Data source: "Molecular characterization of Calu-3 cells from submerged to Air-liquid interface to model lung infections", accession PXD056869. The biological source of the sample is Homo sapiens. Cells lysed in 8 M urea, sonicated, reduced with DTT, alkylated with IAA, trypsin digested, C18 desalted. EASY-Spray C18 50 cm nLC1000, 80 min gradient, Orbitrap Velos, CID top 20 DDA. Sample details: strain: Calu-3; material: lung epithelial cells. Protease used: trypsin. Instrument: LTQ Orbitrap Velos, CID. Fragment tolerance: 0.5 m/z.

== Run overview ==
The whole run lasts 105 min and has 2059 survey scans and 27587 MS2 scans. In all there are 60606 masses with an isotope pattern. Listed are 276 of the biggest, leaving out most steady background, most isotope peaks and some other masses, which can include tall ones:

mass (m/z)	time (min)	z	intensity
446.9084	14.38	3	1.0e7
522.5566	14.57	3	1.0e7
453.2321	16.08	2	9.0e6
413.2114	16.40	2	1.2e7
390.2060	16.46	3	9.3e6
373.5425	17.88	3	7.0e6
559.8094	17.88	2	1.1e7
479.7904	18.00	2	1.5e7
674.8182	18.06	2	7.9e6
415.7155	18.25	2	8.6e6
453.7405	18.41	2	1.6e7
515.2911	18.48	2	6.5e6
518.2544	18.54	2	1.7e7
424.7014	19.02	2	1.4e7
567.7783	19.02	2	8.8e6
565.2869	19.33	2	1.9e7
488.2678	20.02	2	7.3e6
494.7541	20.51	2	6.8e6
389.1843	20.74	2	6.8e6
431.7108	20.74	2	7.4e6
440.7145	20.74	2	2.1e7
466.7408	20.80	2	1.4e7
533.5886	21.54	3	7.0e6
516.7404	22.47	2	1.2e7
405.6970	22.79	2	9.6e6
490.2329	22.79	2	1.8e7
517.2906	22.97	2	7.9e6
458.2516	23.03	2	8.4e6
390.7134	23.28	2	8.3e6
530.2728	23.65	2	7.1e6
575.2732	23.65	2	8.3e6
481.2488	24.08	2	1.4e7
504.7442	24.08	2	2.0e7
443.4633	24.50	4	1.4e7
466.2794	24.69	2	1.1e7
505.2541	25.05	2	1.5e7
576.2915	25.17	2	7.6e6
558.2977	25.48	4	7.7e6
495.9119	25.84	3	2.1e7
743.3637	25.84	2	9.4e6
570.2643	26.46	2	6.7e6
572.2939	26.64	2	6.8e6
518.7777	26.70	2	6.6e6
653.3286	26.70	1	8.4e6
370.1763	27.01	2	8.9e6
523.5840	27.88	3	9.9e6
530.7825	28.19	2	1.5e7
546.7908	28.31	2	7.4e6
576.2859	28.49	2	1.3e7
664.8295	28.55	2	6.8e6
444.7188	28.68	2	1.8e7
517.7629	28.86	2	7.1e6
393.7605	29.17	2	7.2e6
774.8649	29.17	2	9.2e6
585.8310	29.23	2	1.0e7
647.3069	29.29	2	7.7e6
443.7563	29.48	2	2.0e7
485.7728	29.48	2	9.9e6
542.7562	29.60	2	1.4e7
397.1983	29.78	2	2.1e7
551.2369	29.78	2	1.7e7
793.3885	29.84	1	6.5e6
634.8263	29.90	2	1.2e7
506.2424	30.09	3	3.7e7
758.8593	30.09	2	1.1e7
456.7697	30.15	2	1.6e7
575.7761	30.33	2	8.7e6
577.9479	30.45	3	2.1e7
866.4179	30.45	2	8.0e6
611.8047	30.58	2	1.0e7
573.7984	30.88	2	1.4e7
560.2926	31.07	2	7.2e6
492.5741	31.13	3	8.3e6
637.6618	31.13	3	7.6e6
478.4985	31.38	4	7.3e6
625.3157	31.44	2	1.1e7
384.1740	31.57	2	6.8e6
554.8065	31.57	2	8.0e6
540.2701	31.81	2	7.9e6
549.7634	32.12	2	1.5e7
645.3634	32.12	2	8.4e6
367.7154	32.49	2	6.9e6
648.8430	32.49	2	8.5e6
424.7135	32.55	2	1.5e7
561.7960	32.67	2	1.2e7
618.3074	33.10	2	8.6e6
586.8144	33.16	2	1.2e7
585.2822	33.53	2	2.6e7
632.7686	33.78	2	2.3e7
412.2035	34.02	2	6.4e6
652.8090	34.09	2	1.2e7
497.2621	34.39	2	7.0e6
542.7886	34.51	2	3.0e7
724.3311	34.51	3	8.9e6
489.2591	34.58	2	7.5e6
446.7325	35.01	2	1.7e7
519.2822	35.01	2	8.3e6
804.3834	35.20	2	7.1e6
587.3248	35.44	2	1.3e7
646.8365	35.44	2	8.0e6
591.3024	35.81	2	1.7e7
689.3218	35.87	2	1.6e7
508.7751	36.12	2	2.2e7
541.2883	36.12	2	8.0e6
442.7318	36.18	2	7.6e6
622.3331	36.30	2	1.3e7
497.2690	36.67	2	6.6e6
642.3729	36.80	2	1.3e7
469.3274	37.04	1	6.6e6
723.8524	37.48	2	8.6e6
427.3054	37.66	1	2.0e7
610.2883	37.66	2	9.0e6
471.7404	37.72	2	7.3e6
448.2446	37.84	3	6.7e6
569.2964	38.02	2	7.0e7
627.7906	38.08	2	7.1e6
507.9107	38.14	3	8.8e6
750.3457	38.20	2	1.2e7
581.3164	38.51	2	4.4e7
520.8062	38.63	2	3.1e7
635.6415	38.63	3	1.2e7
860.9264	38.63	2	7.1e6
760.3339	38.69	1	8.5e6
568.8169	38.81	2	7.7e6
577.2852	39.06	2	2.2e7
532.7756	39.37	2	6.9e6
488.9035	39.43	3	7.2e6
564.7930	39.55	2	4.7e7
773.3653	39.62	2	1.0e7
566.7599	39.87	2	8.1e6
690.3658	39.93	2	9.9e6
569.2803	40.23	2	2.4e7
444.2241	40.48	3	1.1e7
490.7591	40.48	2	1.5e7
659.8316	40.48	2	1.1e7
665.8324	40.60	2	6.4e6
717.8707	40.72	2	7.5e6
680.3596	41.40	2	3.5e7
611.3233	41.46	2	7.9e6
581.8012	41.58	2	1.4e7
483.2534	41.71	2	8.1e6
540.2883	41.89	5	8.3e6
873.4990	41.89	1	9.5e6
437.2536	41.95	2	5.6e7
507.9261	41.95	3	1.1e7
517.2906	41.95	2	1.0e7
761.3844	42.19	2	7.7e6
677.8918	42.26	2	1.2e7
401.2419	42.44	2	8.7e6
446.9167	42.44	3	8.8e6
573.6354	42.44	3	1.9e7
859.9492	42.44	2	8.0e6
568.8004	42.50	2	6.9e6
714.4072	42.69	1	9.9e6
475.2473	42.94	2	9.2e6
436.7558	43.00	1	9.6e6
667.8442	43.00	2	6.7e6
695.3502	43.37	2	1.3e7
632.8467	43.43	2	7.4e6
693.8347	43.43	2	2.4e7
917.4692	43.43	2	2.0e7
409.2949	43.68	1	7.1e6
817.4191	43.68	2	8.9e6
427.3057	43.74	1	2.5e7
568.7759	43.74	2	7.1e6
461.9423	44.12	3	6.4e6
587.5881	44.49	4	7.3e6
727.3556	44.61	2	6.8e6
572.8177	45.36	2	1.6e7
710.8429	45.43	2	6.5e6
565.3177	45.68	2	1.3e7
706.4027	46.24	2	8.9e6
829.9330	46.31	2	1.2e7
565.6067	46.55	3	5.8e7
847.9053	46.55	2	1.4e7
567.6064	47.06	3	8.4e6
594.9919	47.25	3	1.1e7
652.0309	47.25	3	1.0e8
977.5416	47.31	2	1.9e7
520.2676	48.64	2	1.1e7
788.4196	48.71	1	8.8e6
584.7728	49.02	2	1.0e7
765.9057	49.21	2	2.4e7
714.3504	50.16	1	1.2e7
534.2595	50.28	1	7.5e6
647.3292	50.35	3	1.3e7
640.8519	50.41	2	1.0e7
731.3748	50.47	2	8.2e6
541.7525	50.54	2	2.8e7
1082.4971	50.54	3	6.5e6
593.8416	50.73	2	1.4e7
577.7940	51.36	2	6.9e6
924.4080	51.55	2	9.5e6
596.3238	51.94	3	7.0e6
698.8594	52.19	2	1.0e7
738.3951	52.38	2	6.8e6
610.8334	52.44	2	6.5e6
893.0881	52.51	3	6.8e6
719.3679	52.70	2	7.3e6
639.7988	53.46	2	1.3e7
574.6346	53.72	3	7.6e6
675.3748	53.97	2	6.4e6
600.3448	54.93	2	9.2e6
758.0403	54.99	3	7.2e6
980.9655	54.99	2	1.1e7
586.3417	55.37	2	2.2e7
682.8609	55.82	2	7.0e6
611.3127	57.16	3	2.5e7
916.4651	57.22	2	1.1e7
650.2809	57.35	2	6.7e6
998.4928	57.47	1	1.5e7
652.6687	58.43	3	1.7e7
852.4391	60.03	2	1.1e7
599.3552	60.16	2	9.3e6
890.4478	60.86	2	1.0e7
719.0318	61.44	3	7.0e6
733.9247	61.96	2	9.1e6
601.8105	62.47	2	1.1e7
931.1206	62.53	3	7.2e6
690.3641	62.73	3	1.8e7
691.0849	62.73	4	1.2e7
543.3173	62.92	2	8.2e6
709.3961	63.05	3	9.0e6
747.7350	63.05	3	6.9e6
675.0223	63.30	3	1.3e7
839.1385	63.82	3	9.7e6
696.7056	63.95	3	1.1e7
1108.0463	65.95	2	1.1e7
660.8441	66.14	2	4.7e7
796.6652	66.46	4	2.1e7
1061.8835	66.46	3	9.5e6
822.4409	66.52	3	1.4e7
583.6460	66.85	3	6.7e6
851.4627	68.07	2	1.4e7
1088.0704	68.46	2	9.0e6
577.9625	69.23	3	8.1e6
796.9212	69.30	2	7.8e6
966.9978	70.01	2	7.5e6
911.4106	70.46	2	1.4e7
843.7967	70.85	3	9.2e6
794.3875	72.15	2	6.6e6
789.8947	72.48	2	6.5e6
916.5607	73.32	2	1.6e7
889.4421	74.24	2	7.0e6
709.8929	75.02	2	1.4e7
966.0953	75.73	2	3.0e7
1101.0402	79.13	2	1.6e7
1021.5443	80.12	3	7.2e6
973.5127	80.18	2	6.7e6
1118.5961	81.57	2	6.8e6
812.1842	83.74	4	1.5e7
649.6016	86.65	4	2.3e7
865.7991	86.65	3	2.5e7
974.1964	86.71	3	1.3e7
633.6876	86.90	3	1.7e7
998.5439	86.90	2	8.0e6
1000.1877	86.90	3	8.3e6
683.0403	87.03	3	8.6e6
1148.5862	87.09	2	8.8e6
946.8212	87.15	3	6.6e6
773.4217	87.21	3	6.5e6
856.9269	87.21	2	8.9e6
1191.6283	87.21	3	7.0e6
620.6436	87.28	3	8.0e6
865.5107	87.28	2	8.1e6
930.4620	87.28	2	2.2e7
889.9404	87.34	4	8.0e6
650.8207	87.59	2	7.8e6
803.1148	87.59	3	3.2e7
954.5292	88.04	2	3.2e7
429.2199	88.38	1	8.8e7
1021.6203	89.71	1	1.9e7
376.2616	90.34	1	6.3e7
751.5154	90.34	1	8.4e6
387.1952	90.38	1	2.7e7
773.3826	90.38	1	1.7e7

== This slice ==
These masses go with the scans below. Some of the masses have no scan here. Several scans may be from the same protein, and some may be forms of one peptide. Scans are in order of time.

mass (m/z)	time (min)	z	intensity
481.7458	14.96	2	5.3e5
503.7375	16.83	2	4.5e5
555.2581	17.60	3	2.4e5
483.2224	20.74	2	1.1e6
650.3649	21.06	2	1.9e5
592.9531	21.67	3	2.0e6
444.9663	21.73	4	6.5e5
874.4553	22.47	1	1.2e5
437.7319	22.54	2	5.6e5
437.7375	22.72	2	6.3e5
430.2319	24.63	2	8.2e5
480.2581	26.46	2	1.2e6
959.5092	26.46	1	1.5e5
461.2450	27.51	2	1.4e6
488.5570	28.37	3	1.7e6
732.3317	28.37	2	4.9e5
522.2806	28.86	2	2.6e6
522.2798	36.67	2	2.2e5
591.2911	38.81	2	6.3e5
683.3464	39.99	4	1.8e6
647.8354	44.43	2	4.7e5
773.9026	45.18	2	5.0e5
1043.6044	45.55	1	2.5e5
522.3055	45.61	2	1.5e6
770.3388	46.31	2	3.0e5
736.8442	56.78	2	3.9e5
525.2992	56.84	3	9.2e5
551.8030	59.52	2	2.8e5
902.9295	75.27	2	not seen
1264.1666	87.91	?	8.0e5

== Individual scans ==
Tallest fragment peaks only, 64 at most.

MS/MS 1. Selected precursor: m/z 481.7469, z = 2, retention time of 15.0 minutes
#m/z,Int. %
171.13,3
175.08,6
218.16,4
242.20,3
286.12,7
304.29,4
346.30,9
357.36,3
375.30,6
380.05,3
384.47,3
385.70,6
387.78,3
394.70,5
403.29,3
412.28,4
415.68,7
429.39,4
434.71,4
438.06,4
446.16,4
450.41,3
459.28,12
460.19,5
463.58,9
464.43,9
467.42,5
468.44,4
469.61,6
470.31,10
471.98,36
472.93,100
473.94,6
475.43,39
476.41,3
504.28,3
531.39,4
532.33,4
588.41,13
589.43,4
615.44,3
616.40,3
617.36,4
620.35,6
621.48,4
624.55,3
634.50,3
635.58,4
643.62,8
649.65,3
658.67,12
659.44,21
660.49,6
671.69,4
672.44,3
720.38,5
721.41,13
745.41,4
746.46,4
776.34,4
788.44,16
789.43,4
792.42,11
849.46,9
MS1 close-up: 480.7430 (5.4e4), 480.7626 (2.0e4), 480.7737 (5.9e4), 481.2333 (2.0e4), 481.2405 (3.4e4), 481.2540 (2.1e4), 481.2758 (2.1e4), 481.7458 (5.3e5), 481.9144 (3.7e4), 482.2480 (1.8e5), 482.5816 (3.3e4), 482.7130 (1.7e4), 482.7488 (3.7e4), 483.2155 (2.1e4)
Proposed peptide: SSEAEIQAK
Confidence in the match: 0.99
Other contenders: -
From: Plectin (PLEC, Q15149)
Peak assignments: 175.08 = b2, 218.16 = y2, 286.12 = b3-H2O, 304.29 = b3, 346.30 = y3, 375.30 = b4, 459.28 = y4, 460.19 = y4 iso1, 472.93 = p-H2O(2+), 504.28 = b5, 588.41 = y5, 617.36 = b6, 659.44 = y6, 660.49 = y6 iso1, 745.41 = b7, 788.44 = y7, 789.43 = y7 iso1

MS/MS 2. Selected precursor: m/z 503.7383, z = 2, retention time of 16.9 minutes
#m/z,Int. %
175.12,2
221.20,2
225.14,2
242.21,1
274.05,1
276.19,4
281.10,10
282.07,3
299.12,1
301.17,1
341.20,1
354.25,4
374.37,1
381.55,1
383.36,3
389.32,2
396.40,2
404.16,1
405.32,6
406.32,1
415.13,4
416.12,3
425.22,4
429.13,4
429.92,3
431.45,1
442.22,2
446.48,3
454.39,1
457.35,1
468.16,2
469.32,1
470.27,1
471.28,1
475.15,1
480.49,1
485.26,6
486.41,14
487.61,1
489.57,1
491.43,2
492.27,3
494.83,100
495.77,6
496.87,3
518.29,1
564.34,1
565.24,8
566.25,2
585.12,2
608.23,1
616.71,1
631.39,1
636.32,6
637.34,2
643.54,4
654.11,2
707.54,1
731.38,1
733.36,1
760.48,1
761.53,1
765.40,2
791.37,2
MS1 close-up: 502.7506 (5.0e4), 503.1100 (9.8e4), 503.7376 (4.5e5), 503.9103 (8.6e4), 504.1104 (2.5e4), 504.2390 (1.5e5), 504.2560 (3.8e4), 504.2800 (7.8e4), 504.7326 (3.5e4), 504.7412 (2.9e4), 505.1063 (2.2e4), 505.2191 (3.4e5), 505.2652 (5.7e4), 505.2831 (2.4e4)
Proposed peptide: QLEAC[Carbamidomethyl]ETR
Confidence in the match: 0.99
Other contenders: -
From: Plectin (PLEC, Q15149)
Peak assignments: 276.19 = y2, 354.25 = b3-NH3, 383.36 = y6(2+), 405.32 = y3, 406.32 = y3 iso1, 425.22 = b4-NH3, 494.83 = p-H2O(2+), 565.24 = y4, 566.25 = y4 iso1, 636.32 = y5, 637.34 = y5 iso1, 765.40 = y6

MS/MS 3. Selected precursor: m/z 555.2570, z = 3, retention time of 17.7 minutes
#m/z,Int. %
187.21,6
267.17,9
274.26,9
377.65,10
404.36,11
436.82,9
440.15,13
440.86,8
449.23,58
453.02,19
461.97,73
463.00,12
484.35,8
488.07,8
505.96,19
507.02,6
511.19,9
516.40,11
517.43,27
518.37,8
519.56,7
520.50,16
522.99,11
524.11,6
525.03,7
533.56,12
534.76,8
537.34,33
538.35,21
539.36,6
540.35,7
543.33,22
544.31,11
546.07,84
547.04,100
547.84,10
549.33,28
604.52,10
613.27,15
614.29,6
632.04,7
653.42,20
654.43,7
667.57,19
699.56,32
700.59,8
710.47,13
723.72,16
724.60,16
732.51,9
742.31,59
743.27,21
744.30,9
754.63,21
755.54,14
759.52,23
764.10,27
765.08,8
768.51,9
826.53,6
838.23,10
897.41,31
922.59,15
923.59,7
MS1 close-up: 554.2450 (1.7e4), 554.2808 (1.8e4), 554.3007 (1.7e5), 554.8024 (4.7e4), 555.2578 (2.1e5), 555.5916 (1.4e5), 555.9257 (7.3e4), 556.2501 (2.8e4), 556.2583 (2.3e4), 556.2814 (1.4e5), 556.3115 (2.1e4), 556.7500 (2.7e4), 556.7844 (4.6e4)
Proposed peptide: HEGC[Carbamidomethyl]EEPATHNALAK
Confidence in the match: 0.99
Other contenders: -
From: Clathrin heavy chain 1 (CLTC, Q00610)
Peak assignments: 267.17 = b2, 461.97 = y9(2+), 484.35 = b4, 516.40 = y5, 549.33 = p-H2O(3+), 613.27 = b5, 614.29 = b5 iso1, 632.04 = b11(2+), 653.42 = y6, 654.43 = y6 iso1, 667.57 = b12(2+), 699.56 = y13(2+), 742.31 = b6, 743.27 = b6 iso1, 759.52 = b14(2+), 764.10 = y14(2+), 922.59 = y9, 923.59 = y9 iso1

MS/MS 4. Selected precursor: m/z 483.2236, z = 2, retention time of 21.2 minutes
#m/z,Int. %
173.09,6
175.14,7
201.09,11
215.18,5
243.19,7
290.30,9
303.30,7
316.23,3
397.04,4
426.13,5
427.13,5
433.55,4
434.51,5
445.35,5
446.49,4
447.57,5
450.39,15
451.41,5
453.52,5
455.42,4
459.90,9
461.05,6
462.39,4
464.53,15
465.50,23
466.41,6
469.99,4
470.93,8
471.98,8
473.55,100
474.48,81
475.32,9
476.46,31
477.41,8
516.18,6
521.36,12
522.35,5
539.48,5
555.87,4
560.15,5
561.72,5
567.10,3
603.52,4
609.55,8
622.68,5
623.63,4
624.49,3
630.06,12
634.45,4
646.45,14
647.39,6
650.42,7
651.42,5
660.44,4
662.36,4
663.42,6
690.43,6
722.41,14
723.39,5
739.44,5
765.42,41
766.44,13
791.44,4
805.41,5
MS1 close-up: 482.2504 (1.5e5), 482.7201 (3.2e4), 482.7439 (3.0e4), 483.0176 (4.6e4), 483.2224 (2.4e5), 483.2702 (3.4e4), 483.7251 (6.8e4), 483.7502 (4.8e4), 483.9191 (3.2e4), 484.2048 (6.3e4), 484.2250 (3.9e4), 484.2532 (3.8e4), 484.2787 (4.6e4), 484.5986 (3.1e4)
Proposed peptide: AEDEAFQR
Confidence in the match: 0.99
Other contenders: -
From: Plectin (PLEC, Q15149)
Peak assignments: 173.09 = a2, 175.14 = y1, 201.09 = b2, 303.30 = y2, 316.23 = b3, 427.13 = b4-H2O, 445.35 = b4, 450.39 = y3, 451.41 = y3 iso1, 516.18 = b5, 521.36 = y4, 522.35 = y4 iso1, 650.42 = y5, 663.42 = b6, 765.42 = y6, 766.44 = y6 iso1, 791.44 = b7

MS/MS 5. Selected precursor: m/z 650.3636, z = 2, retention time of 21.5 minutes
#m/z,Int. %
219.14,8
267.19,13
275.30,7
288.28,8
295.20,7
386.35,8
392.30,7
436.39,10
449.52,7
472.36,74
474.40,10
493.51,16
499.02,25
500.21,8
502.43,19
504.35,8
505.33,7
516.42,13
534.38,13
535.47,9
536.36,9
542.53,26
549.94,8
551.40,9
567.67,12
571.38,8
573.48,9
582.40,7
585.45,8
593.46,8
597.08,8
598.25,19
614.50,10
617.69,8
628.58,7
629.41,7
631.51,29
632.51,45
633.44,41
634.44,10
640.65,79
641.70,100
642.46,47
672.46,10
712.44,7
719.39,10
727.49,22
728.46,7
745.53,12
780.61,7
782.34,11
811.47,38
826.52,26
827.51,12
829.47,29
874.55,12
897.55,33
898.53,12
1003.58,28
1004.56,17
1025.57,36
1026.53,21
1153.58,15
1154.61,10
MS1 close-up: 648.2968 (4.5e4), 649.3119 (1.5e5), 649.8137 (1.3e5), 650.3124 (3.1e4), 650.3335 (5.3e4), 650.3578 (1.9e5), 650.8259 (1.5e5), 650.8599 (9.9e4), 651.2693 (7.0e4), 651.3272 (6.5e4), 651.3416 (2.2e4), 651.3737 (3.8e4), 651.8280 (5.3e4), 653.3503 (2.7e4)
Proposed peptide: RLQAEEVAQQK
Confidence in the match: 0.90
Other contenders: -
From: Plectin (PLEC, Q15149)
Peak assignments: 275.30 = y2, 386.35 = y3-NH3, 474.40 = y4, 573.48 = y5, 598.25 = b5, 641.70 = p-H2O(2+), 727.49 = b6, 728.46 = b6 iso1, 826.52 = b7, 827.51 = b7 iso1, 897.55 = b8, 898.53 = b8 iso1, 1025.57 = b9, 1026.53 = b9 iso1, 1153.58 = b10, 1154.61 = b10 iso1

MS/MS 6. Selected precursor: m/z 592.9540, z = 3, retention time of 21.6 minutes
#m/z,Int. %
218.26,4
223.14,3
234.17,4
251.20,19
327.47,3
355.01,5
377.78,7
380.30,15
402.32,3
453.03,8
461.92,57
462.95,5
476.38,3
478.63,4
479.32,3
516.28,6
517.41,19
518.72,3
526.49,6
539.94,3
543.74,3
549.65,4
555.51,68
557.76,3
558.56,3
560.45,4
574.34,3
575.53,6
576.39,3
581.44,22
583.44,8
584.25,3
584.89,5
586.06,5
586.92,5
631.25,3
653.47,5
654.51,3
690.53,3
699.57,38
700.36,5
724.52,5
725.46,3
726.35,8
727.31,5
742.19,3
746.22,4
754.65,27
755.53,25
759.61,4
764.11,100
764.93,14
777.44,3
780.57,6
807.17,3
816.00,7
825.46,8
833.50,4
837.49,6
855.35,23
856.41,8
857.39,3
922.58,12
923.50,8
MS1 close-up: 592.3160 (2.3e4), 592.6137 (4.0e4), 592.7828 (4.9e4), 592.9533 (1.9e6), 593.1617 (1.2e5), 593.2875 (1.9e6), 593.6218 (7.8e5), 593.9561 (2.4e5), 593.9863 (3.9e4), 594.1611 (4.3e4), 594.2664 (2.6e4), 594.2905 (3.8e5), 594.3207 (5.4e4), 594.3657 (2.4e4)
Compared with scan 3, the neutral mass is about 113.09 Da heavier. Recurring here: that scan's y5, y6, y9, y9(2+), y13(2+) and y14(2+). Shifted by that mass, divided by the ion's charge: that scan's b2 to 380.30 (b3 here), b5 to 726.35 (b6 here), b6 to 855.35 (b7 here), b14(2+) to 816.00 (b15(2+) here).
Proposed peptide: IHEGC[Carbamidomethyl]EEPATHNALAK
Confidence in the match: 0.99
Other contenders: -
From: Clathrin heavy chain 1 (CLTC, Q00610)
Peak assignments: 218.26 = y2, 251.20 = b2, 380.30 = b3, 402.32 = y4, 453.03 = y9-H2O(2+), 461.92 = y9(2+), 516.28 = y5, 517.41 = y10-H2O(2+), 526.49 = y10(2+), 555.51 = y15(3+), 653.47 = y6, 654.51 = y6 iso1, 699.57 = y13(2+), 726.35 = b6, 727.31 = b6 iso1, 754.65 = y7 or y14-H2O(2+), 764.11 = y14(2+), 816.00 = b15(2+), 825.46 = y8, 855.35 = b7, 856.41 = b7 iso1, 922.58 = y9, 923.50 = y9 iso1

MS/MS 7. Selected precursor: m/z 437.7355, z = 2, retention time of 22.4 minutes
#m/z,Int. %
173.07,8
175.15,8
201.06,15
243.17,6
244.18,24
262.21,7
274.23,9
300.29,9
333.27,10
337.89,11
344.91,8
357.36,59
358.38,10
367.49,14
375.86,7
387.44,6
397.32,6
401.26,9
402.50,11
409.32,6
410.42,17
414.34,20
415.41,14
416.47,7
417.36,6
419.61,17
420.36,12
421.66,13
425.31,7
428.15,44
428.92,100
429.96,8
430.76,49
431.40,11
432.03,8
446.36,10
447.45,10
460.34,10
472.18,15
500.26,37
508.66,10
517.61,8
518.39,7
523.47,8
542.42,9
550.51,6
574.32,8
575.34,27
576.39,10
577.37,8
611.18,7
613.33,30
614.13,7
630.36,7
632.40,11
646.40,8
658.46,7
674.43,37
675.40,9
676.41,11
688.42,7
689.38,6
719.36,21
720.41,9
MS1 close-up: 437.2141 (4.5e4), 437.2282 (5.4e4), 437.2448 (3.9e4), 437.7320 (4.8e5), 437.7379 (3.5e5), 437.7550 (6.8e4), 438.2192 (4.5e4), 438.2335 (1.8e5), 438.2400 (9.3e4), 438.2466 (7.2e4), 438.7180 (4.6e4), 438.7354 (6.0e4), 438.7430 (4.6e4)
Proposed peptide: AEVELASR
Confidence in the match: 0.90
Other contenders: -
From: Plectin (PLEC, Q15149)
Peak assignments: 173.07 = a2, 175.15 = y1, 201.06 = b2, 244.18 = y2-H2O, 262.21 = y2, 300.29 = b3, 333.27 = y3, 337.89 = y6(2+), 401.26 = a4, 428.92 = p-H2O(2+), 446.36 = y4, 542.42 = b5, 575.34 = y5, 576.39 = y5 iso1, 613.33 = b6, 614.13 = b6 iso1, 674.43 = y6, 675.40 = y6 iso1

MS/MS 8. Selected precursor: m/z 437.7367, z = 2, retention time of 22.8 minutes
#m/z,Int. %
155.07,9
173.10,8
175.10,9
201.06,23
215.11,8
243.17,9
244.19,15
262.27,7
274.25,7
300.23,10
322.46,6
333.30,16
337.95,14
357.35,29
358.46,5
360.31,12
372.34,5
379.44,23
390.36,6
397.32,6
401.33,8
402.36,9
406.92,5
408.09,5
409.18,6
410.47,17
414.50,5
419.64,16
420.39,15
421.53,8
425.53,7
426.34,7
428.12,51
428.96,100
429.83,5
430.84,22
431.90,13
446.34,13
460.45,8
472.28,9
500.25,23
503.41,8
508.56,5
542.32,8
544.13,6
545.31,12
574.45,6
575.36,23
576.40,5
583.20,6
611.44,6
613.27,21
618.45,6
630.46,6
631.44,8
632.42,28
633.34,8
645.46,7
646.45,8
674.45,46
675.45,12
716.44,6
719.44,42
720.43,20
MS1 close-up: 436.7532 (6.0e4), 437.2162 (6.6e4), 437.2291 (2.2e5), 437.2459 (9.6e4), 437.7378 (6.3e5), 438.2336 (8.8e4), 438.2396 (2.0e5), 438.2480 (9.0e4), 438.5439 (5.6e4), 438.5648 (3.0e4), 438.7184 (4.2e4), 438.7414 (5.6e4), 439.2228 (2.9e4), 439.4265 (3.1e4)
Same precursor as scan 7 and at about the same time. Recurring here: scan 7's b6, y1, y2, y3, y4, y5, y6 and y6(2+).
Proposed peptide: AEVELASR
Confidence in the match: 0.99
Other contenders: -
From: Plectin (PLEC, Q15149)
Peak assignments: 173.10 = a2, 175.10 = y1, 201.06 = b2, 244.19 = y2-H2O, 262.27 = y2, 300.23 = b3, 333.30 = y3, 337.95 = y6(2+), 402.36 = y7(2+), 428.96 = p-H2O(2+), 446.34 = y4, 542.32 = b5, 575.36 = y5, 576.40 = y5 iso1, 613.27 = b6, 674.45 = y6, 675.45 = y6 iso1

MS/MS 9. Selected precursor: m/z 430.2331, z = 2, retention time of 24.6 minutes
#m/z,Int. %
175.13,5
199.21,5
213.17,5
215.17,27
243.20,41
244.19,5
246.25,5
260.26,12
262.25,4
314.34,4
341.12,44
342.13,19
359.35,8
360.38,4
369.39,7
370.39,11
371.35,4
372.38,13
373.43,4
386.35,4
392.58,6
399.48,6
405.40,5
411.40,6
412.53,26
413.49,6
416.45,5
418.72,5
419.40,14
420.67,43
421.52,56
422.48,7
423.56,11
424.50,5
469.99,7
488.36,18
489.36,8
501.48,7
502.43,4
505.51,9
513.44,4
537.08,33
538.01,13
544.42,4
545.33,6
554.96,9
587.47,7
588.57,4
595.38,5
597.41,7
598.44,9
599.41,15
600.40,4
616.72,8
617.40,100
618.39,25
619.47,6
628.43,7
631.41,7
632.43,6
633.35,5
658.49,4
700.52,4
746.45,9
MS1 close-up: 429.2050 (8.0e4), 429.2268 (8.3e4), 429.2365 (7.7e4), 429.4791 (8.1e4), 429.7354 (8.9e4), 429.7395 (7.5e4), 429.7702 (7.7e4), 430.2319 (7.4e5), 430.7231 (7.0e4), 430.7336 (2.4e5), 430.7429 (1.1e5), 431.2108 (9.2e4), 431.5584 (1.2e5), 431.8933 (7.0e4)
Proposed peptide: LEEELAR
Confidence in the match: 0.98
Other contenders: -
From: Plectin (PLEC, Q15149) (or a close relative)
Peak assignments: 175.13 = y1, 215.17 = a2, 243.20 = b2, 246.25 = y2, 359.35 = y3, 372.38 = b3, 373.43 = b3 iso1, 421.52 = p-H2O(2+), 488.36 = y4, 599.41 = y5-H2O, 617.40 = y5, 618.39 = y5 iso1, 746.45 = y6

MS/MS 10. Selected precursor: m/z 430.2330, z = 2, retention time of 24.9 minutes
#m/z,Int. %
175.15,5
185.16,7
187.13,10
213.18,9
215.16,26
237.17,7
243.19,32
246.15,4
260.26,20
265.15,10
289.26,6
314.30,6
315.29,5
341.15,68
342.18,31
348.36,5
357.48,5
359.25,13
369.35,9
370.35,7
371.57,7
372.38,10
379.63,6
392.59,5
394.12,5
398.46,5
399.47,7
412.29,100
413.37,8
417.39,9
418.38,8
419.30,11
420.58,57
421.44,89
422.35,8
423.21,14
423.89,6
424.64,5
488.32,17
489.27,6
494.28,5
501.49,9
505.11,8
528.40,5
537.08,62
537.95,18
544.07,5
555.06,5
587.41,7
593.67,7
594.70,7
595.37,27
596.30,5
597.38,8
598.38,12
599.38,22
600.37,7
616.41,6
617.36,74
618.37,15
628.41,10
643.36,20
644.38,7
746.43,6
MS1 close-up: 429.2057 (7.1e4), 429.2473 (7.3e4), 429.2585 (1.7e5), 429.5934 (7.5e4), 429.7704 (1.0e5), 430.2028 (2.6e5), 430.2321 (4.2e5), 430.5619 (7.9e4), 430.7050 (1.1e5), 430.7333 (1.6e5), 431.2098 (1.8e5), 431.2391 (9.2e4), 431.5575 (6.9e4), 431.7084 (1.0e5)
The same precursor as scan 9 and at about the same time. Recurring here: scan 9's b2, y1, y2, y3, y4, y5 and y6.
Proposed peptide: LEEELAR
Confidence in the match: 0.98
Other contenders: -
From: Plectin (PLEC, Q15149) (or a close relative)
Peak assignments: 175.15 = y1, 215.16 = a2, 243.19 = b2, 246.15 = y2, 359.25 = y3, 421.44 = p-H2O(2+), 488.32 = y4, 489.27 = y4 iso1, 599.38 = y5-H2O, 617.36 = y5, 618.37 = y5 iso1, 746.43 = y6

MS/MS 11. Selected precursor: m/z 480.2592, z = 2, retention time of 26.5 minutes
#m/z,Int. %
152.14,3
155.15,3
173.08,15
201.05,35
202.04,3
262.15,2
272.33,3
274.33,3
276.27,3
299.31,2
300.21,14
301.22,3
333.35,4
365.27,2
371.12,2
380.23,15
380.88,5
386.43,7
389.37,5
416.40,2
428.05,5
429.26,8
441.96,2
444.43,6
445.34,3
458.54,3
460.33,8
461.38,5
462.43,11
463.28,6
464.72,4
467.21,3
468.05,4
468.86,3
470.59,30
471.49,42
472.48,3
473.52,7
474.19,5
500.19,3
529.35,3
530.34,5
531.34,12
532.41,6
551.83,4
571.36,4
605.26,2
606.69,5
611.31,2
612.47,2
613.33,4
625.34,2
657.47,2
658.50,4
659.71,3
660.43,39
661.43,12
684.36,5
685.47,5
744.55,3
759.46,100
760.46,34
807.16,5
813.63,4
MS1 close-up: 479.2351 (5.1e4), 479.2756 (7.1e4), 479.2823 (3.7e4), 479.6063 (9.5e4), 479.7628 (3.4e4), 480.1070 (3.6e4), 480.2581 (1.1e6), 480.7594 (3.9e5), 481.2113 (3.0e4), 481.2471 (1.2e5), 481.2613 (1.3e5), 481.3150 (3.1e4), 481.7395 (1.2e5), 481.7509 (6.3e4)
Proposed peptide: AEVEAALEK
Confidence in the match: 0.99
Other contenders: -
From: Plectin (PLEC, Q15149)
Peak assignments: 173.08 = a2, 201.05 = b2, 276.27 = y2, 300.21 = b3, 380.23 = y7(2+), 389.37 = y3, 429.26 = b4, 460.33 = y4, 471.49 = p-H2O(2+), 500.19 = b5, 531.34 = y5, 571.36 = b6, 660.43 = y6, 661.43 = y6 iso1, 684.36 = b7, 759.46 = y7, 760.46 = y7 iso1

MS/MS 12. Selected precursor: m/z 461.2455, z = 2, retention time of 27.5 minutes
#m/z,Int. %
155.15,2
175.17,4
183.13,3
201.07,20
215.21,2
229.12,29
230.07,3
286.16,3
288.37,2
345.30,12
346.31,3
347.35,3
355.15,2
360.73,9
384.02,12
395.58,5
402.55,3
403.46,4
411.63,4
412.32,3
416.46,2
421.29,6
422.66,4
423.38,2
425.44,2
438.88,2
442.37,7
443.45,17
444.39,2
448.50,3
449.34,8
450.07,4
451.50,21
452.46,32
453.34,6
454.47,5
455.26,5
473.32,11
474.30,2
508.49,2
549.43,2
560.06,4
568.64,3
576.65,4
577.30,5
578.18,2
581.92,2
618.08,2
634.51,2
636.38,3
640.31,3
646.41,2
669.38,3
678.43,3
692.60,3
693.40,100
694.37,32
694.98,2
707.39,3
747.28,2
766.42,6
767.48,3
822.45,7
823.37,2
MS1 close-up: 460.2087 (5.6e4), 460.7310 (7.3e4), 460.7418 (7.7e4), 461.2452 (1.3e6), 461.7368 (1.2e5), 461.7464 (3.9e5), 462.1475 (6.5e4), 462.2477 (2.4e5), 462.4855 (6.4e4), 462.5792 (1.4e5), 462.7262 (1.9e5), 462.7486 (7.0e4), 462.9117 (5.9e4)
Proposed peptide: VEGYQGLR
Confidence in the match: 0.99
Other contenders: -
From: Plectin (PLEC, Q15149)
Peak assignments: 175.17 = y1, 201.07 = a2, 229.12 = b2, 286.16 = b3, 288.37 = y2, 345.30 = y3, 421.29 = a4, 449.34 = b4, 452.46 = p-H2O(2+), 473.32 = y4, 474.30 = y4 iso1, 577.30 = b5, 578.18 = b5 iso1, 636.38 = y5, 693.40 = y6, 694.37 = y6 iso1, 822.45 = y7, 823.37 = y7 iso1

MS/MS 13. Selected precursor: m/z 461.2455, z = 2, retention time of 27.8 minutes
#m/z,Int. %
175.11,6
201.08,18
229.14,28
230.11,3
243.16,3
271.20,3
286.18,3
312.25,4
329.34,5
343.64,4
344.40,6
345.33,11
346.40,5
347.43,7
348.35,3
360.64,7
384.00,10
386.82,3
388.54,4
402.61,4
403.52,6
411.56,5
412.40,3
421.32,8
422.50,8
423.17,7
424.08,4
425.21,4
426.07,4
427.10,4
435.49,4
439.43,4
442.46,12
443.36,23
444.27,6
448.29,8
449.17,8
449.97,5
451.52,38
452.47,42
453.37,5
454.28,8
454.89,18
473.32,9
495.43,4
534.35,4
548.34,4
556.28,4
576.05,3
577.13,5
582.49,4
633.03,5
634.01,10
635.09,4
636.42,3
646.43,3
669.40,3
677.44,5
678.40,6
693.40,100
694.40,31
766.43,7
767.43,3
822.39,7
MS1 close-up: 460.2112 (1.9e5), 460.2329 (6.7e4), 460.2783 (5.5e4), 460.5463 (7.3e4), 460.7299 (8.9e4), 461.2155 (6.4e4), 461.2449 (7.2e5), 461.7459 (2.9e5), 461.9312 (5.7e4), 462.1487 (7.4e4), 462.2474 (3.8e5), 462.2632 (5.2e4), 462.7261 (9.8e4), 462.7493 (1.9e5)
Same precursor as scan 12 and at about the same time. Shared peaks include that scan's b2, b3, y1, y3, y4, y5, y6 and y7.
Proposed peptide: VEGYQGLR
Confidence in the match: 0.99
Other contenders: -
From: Plectin (PLEC, Q15149)
Peak assignments: 175.11 = y1, 201.08 = a2, 229.14 = b2, 271.20 = y2-NH3, 286.18 = b3, 345.33 = y3, 452.47 = p-H2O(2+), 473.32 = y4, 636.42 = y5, 693.40 = y6, 694.40 = y6 iso1, 822.39 = y7

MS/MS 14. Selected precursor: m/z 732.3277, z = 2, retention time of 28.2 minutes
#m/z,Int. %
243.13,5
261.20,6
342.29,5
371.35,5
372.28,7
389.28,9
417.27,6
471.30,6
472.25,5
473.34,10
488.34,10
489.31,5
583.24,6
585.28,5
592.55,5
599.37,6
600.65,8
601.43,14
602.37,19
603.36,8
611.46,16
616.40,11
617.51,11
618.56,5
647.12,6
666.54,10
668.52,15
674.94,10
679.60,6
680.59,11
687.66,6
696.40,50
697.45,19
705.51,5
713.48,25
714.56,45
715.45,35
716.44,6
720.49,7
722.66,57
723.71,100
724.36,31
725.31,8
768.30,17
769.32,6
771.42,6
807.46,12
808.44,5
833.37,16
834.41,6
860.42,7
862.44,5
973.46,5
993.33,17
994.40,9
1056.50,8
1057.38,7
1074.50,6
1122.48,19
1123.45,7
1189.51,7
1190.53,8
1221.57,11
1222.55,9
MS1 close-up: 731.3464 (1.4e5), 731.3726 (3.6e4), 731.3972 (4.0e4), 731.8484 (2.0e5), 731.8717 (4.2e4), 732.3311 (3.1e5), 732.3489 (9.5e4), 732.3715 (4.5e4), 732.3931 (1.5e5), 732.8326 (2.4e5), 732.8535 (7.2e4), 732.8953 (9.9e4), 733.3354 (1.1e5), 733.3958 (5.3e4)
Proposed peptide: NQVEC[Carbamidomethyl]HPYFNR
Confidence in the match: 0.90
Other contenders: -
From: Aldo-keto reductase family 1 member C3 (AKR1C3, P42330)
Peak assignments: 243.13 = b2, 342.29 = b3, 417.27 = y6(2+), 471.30 = b4, 599.37 = y4, 602.37 = y9-H2O(2+), 611.46 = y9(2+), 666.54 = y10-H2O(2+), 696.40 = y5, 697.45 = y5 iso1, 723.71 = p-H2O(2+), 768.30 = b6, 769.32 = b6 iso1, 833.37 = y6, 834.41 = y6 iso1, 993.33 = y7, 994.40 = y7 iso1, 1122.48 = y8, 1123.45 = y8 iso1, 1221.57 = y9, 1222.55 = y9 iso1

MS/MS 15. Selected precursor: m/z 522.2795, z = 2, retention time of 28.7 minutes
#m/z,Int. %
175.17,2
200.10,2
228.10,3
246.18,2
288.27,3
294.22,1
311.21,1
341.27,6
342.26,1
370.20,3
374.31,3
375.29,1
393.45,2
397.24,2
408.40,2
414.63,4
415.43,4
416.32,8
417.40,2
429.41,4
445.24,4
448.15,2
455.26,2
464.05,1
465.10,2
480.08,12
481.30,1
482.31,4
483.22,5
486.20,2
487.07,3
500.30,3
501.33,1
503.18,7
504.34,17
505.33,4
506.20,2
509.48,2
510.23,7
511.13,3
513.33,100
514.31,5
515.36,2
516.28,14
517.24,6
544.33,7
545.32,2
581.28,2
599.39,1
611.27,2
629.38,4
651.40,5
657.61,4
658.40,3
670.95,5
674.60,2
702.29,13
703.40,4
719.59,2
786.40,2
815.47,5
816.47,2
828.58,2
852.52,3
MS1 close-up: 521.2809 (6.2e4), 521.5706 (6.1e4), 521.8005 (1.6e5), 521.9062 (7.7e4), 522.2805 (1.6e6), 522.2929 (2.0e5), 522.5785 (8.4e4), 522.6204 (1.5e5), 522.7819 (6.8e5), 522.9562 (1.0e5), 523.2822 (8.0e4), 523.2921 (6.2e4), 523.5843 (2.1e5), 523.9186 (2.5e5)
Proposed peptide: QEELQQLR
Confidence in the match: 0.95
Other contenders: -
From: Plectin (PLEC, Q15149)
Peak assignments: 175.17 = y1, 288.27 = y2, 370.20 = b3-NH3, 416.32 = y3, 417.40 = y3 iso1, 482.31 = b4-H2O, 483.22 = b4-NH3, 500.30 = b4, 513.33 = p-H2O(2+), 544.33 = y4, 545.32 = y4 iso1, 852.52 = b7-NH3

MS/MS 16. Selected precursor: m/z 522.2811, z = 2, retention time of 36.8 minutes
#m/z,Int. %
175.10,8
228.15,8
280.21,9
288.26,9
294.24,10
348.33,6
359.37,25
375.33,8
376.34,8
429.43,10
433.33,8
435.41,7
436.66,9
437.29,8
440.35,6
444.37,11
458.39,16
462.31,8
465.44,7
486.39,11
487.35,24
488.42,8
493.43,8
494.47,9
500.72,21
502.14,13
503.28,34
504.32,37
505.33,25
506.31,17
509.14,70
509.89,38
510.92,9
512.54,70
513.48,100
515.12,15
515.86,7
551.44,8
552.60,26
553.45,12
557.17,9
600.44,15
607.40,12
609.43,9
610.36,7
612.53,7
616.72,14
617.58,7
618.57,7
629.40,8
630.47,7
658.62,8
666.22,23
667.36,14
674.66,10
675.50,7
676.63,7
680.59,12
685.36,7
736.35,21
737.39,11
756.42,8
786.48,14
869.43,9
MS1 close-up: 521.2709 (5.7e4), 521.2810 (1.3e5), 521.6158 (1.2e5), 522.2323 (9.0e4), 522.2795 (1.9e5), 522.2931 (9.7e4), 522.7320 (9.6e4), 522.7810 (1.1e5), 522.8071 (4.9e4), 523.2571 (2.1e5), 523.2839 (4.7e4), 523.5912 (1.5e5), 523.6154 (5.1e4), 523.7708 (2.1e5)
Proposed peptide: GAEGELQALR
Confidence in the match: 0.99
Other contenders: -
From: Plectin (PLEC, Q15149)
Peak assignments: 175.10 = y1, 288.26 = y2, 359.37 = y3, 458.39 = y8(2+), 487.35 = y4, 488.42 = y4 iso1, 513.48 = p-H2O(2+), 557.17 = b6, 600.44 = y5, 685.36 = b7, 756.42 = b8, 786.48 = y7, 869.43 = b9

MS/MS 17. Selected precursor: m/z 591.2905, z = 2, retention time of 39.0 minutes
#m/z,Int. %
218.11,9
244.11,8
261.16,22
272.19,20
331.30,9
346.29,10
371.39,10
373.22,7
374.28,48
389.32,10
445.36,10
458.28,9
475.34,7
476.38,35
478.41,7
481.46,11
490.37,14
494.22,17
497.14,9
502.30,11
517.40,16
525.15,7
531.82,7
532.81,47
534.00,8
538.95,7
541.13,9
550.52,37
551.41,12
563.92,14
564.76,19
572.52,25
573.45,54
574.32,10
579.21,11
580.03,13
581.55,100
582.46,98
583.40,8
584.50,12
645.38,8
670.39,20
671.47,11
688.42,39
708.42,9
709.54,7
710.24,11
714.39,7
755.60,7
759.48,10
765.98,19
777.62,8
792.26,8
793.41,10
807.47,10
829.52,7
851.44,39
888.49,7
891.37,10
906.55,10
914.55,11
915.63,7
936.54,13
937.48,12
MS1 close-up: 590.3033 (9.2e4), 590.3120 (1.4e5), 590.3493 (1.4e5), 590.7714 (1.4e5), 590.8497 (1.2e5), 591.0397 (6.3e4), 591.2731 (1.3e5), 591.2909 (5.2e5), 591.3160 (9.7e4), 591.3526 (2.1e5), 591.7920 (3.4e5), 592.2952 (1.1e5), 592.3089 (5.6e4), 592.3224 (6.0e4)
Proposed peptide: DSQYGELIEK
Confidence in the match: 0.99
Other contenders: -
From: UMP-CMP kinase (CMPK1, P30085)
Peak assignments: 331.30 = b3, 389.32 = y3, 476.38 = b4-H2O, 490.37 = y8(2+), 494.22 = b4, 502.30 = y4, 670.39 = y6-H2O, 671.47 = y6-H2O iso1, 688.42 = y6, 793.41 = b7, 851.44 = y7, 888.49 = b8-H2O, 906.55 = b8

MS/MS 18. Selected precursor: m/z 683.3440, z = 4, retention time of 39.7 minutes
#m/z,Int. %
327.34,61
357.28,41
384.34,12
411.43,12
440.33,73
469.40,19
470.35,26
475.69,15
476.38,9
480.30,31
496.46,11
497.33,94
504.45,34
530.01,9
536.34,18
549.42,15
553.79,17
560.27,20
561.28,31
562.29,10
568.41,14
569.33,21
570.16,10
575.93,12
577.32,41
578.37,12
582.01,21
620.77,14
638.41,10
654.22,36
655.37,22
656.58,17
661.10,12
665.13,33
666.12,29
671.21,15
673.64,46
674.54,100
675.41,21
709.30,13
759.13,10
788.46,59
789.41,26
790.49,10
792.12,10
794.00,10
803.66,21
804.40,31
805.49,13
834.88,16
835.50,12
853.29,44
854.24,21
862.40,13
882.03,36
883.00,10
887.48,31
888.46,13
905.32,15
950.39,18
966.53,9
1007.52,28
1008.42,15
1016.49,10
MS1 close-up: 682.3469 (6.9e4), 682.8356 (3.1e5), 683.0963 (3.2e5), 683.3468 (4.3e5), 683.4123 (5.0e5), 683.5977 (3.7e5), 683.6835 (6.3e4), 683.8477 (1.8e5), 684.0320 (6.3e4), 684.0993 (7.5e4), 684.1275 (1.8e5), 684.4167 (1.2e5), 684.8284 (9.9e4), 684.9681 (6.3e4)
Proposed peptide: QVEVTVHKGDEC[Carbamidomethyl]Q[Deamidated]LVGPAQPSHWK
Confidence in the match: 0.70
Other contenders: QVEVTVHKGDEC[Carbamidomethyl]QLVGPAQPSHWK as its M+1 isotope (prob. 0.10); Q[Deamidated]VEVTVHKGDEC[Carbamidomethyl]QLVGPAQPSHWK (prob. 0.10)
From: Plectin (PLEC, Q15149)
Peak assignments (top candidate): 357.28 = b3, 470.35 = y3, 638.41 = b6-H2O, 654.22 = y5, 853.29 = y7, 854.24 = y7 iso1, 950.39 = y8, 1007.52 = y9, 1008.42 = y9 iso1

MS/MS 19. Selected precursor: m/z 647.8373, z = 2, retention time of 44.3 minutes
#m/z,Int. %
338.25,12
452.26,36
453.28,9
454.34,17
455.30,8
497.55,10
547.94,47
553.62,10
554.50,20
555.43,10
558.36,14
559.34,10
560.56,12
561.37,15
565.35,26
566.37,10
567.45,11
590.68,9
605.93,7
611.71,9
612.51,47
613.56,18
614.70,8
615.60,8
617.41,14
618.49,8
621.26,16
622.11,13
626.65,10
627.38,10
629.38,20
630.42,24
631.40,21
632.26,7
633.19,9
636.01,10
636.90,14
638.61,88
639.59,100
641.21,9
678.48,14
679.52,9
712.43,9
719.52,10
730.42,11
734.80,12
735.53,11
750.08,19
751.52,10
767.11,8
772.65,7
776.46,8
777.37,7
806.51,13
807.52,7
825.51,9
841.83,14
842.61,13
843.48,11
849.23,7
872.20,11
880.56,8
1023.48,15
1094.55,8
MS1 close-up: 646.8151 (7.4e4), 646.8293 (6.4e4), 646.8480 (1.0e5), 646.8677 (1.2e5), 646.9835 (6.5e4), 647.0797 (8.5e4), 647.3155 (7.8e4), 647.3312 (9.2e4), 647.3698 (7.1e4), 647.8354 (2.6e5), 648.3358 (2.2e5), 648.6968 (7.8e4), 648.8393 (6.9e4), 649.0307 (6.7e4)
Proposed peptide: SLAGC[Carbamidomethyl]QIINYR
Confidence in the match: 0.99
Other contenders: -
From: Clathrin heavy chain 1 (CLTC, Q00610)
Peak assignments: 338.25 = y2, 452.26 = y3, 453.28 = y3 iso1, 547.94 = y9(2+), 565.35 = y4, 566.37 = y4 iso1, 617.41 = b6, 638.61 = p-H2O(2+), 678.48 = y5, 712.43 = b7-H2O, 730.42 = b7, 806.51 = y6, 807.52 = y6 iso1, 825.51 = b8-H2O, 1023.48 = y8, 1094.55 = y9

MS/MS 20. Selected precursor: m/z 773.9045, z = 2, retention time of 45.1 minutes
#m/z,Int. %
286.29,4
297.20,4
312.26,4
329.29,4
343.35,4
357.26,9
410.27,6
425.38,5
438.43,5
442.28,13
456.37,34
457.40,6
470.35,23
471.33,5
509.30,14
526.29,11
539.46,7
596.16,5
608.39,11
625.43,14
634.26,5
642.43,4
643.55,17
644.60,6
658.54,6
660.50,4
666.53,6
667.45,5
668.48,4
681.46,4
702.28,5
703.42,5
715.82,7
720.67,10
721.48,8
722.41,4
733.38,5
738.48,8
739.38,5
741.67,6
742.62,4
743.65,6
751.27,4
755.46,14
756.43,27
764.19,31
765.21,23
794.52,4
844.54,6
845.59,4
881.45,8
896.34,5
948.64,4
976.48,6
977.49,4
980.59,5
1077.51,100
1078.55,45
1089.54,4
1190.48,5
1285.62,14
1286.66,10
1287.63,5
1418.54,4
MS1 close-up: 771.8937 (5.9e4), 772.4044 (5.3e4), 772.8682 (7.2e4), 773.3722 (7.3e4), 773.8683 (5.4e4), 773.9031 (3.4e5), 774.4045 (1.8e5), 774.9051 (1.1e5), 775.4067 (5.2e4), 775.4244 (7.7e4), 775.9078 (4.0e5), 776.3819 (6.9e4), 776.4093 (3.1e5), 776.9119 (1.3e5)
Proposed peptide: IGDALPVSC[Carbamidomethyl]TISASR
Confidence in the match: 0.99
Other contenders: -
From: CD166 antigen (ALCAM, Q13740)
Peak assignments: 286.29 = b3, 329.29 = a4, 357.26 = b4, 442.28 = a5, 470.35 = b5, 471.33 = b5 iso1, 634.26 = y6, 666.53 = b7, 794.52 = y7, 881.45 = y8, 980.59 = y9, 1077.51 = y10, 1078.55 = y10 iso1, 1285.62 = b13, 1286.66 = b13 iso1

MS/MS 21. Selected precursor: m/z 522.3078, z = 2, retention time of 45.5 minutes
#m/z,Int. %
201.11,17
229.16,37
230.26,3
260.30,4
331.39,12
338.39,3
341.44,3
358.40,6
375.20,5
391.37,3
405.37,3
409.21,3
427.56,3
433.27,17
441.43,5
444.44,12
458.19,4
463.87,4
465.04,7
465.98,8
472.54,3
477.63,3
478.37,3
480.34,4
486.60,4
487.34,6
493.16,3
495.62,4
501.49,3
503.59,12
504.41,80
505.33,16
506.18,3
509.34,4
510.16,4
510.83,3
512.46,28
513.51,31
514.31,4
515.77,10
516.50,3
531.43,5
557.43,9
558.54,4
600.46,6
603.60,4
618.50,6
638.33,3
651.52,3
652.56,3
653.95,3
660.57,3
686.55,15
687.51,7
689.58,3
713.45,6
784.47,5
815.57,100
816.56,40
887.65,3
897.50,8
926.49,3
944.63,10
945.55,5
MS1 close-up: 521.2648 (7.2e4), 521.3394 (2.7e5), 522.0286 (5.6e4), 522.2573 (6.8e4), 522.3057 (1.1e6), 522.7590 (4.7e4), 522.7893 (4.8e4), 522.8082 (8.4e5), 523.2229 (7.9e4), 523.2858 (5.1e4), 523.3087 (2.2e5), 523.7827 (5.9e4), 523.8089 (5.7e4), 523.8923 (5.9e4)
Proposed peptide: VEEEILALK
Confidence in the match: 0.99
Other contenders: -
From: Plectin (PLEC, Q15149)
Peak assignments: 201.11 = a2, 229.16 = b2, 260.30 = y2, 331.39 = y3, 358.40 = b3, 444.44 = y4, 487.34 = b4, 513.51 = p-H2O(2+), 557.43 = y5, 558.54 = y5 iso1, 600.46 = b5, 686.55 = y6, 687.51 = y6 iso1, 713.45 = b6, 784.47 = b7, 815.57 = y7, 816.56 = y7 iso1, 897.50 = b8, 944.63 = y8, 945.55 = y8 iso1

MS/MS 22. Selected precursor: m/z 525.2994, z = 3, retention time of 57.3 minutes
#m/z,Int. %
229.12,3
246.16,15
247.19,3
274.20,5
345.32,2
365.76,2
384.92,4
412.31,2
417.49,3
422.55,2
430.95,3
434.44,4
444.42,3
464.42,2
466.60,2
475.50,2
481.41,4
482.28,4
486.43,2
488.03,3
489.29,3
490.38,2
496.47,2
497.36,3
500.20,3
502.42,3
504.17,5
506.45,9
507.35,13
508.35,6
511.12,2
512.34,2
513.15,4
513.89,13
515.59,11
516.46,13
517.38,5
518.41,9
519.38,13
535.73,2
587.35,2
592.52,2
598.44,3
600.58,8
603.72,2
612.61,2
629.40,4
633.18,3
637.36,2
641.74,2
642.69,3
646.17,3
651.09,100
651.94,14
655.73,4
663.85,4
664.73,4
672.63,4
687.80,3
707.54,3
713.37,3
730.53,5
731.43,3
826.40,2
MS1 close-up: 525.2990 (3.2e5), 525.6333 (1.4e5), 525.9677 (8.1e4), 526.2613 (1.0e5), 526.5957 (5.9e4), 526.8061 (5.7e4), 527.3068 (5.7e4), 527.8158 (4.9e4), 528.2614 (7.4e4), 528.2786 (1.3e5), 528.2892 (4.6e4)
Proposed peptide: C[Carbamidomethyl]ITEQVLTLVNKR
Confidence in the match: 0.99
Other contenders: -
From: Dolichyl-diphosphooligosaccharide--protein glycosyltransferase subunit 1 (RPN1, P04843)
Peak assignments: 246.16 = a2, 274.20 = b2, 504.17 = b4, 516.46 = y4, 517.38 = y4 iso1, 519.38 = p-H2O(3+), 600.58 = y10(2+), 629.40 = y5, 651.09 = y11(2+), 730.53 = y6

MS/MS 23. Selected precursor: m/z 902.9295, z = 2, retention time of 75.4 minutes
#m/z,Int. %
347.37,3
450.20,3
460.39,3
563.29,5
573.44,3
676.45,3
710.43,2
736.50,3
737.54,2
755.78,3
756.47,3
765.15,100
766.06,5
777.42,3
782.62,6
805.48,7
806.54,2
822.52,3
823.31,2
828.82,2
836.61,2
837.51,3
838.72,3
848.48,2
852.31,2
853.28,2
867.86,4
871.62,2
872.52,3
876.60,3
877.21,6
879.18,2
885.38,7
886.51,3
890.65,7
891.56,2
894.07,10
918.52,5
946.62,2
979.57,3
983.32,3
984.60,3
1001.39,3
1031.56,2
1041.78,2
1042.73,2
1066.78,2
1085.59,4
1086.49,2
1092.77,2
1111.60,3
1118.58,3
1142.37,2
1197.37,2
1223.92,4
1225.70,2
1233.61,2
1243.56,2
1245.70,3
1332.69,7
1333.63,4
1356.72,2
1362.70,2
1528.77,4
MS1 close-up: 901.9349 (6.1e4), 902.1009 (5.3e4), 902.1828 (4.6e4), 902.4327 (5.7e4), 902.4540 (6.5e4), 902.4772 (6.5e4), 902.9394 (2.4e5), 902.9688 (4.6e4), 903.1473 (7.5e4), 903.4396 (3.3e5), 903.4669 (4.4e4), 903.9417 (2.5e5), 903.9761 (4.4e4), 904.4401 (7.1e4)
Proposed peptide: FEPVSC[Carbamidomethyl]TFTYLLGDR
Confidence in the match: 0.90
Other contenders: -
From: Persulfide dioxygenase ETHE1, mitochondrial (ETHE1, O95571)
Peak assignments: 347.37 = y3, 460.39 = y4, 573.44 = y5, 736.50 = y6, 765.15 = y13(2+), 837.51 = y7, 894.07 = p-H2O(2+), 984.60 = y8, 1085.59 = y9, 1086.49 = y9 iso1, 1245.70 = y10, 1332.69 = y11, 1333.63 = y11 iso1, 1528.77 = y13

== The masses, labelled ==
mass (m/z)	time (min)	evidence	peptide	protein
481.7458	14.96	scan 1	SSEAEIQAK	PLEC
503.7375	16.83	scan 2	QLEAC[Carbamidomethyl]ETR	PLEC
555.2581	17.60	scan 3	HEGC[Carbamidomethyl]EEPATHNALAK	CLTC
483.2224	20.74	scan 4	AEDEAFQR	PLEC
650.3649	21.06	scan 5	RLQAEEVAQQK	PLEC
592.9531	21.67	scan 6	IHEGC[Carbamidomethyl]EEPATHNALAK	CLTC
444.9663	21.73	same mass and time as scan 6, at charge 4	IHEGC[Carbamidomethyl]EEPATHNALAK	CLTC
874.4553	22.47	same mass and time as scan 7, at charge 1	AEVELASR	PLEC
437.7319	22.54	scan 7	AEVELASR	PLEC
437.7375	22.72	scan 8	AEVELASR	PLEC
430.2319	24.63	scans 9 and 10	LEEELAR	PLEC (or a close relative)
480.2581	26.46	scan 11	AEVEAALEK	PLEC
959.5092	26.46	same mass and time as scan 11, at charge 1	AEVEAALEK	PLEC
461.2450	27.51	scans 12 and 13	VEGYQGLR	PLEC
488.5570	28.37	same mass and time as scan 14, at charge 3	NQVEC[Carbamidomethyl]HPYFNR	AKR1C3
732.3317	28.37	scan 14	NQVEC[Carbamidomethyl]HPYFNR	AKR1C3
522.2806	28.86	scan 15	QEELQQLR	PLEC
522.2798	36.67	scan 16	GAEGELQALR	PLEC
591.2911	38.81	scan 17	DSQYGELIEK	CMPK1
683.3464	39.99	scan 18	QVEVTVHKGDEC[Carbamidomethyl]Q[Deamidated]LVGPAQPSHWK (modification uncertain)	PLEC
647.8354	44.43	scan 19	SLAGC[Carbamidomethyl]QIINYR	CLTC
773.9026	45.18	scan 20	IGDALPVSC[Carbamidomethyl]TISASR	ALCAM
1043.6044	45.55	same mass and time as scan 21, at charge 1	VEEEILALK	PLEC
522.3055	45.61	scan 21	VEEEILALK	PLEC
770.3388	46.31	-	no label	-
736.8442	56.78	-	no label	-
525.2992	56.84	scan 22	C[Carbamidomethyl]ITEQVLTLVNKR	RPN1
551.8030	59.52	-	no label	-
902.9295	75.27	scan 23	FEPVSC[Carbamidomethyl]TFTYLLGDR	ETHE1
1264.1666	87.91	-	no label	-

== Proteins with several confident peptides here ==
- Scans 1, 2, 4, 5, 7, 8, 9, 10, 11, 12, 13, 15, 16, 18 and 21: 12 peptides of Plectin (PLEC, Q15149). These scans cover residues 309-316, 954-977, 1132-1139, 1500-1508, 1556-1563, 1565-1573, 1607-1616, 1650-1657, 1782-1792, 1869-1875, 2007-2014 and 2060-2068 of its 4684 residues. 1 of the peptides could also come from a close relative.
- Scans 3, 6 and 19: 3 peptides of Clathrin heavy chain 1 (CLTC, Q00610). These scans cover residues 147-157 and 866-881 of its 1675 residues.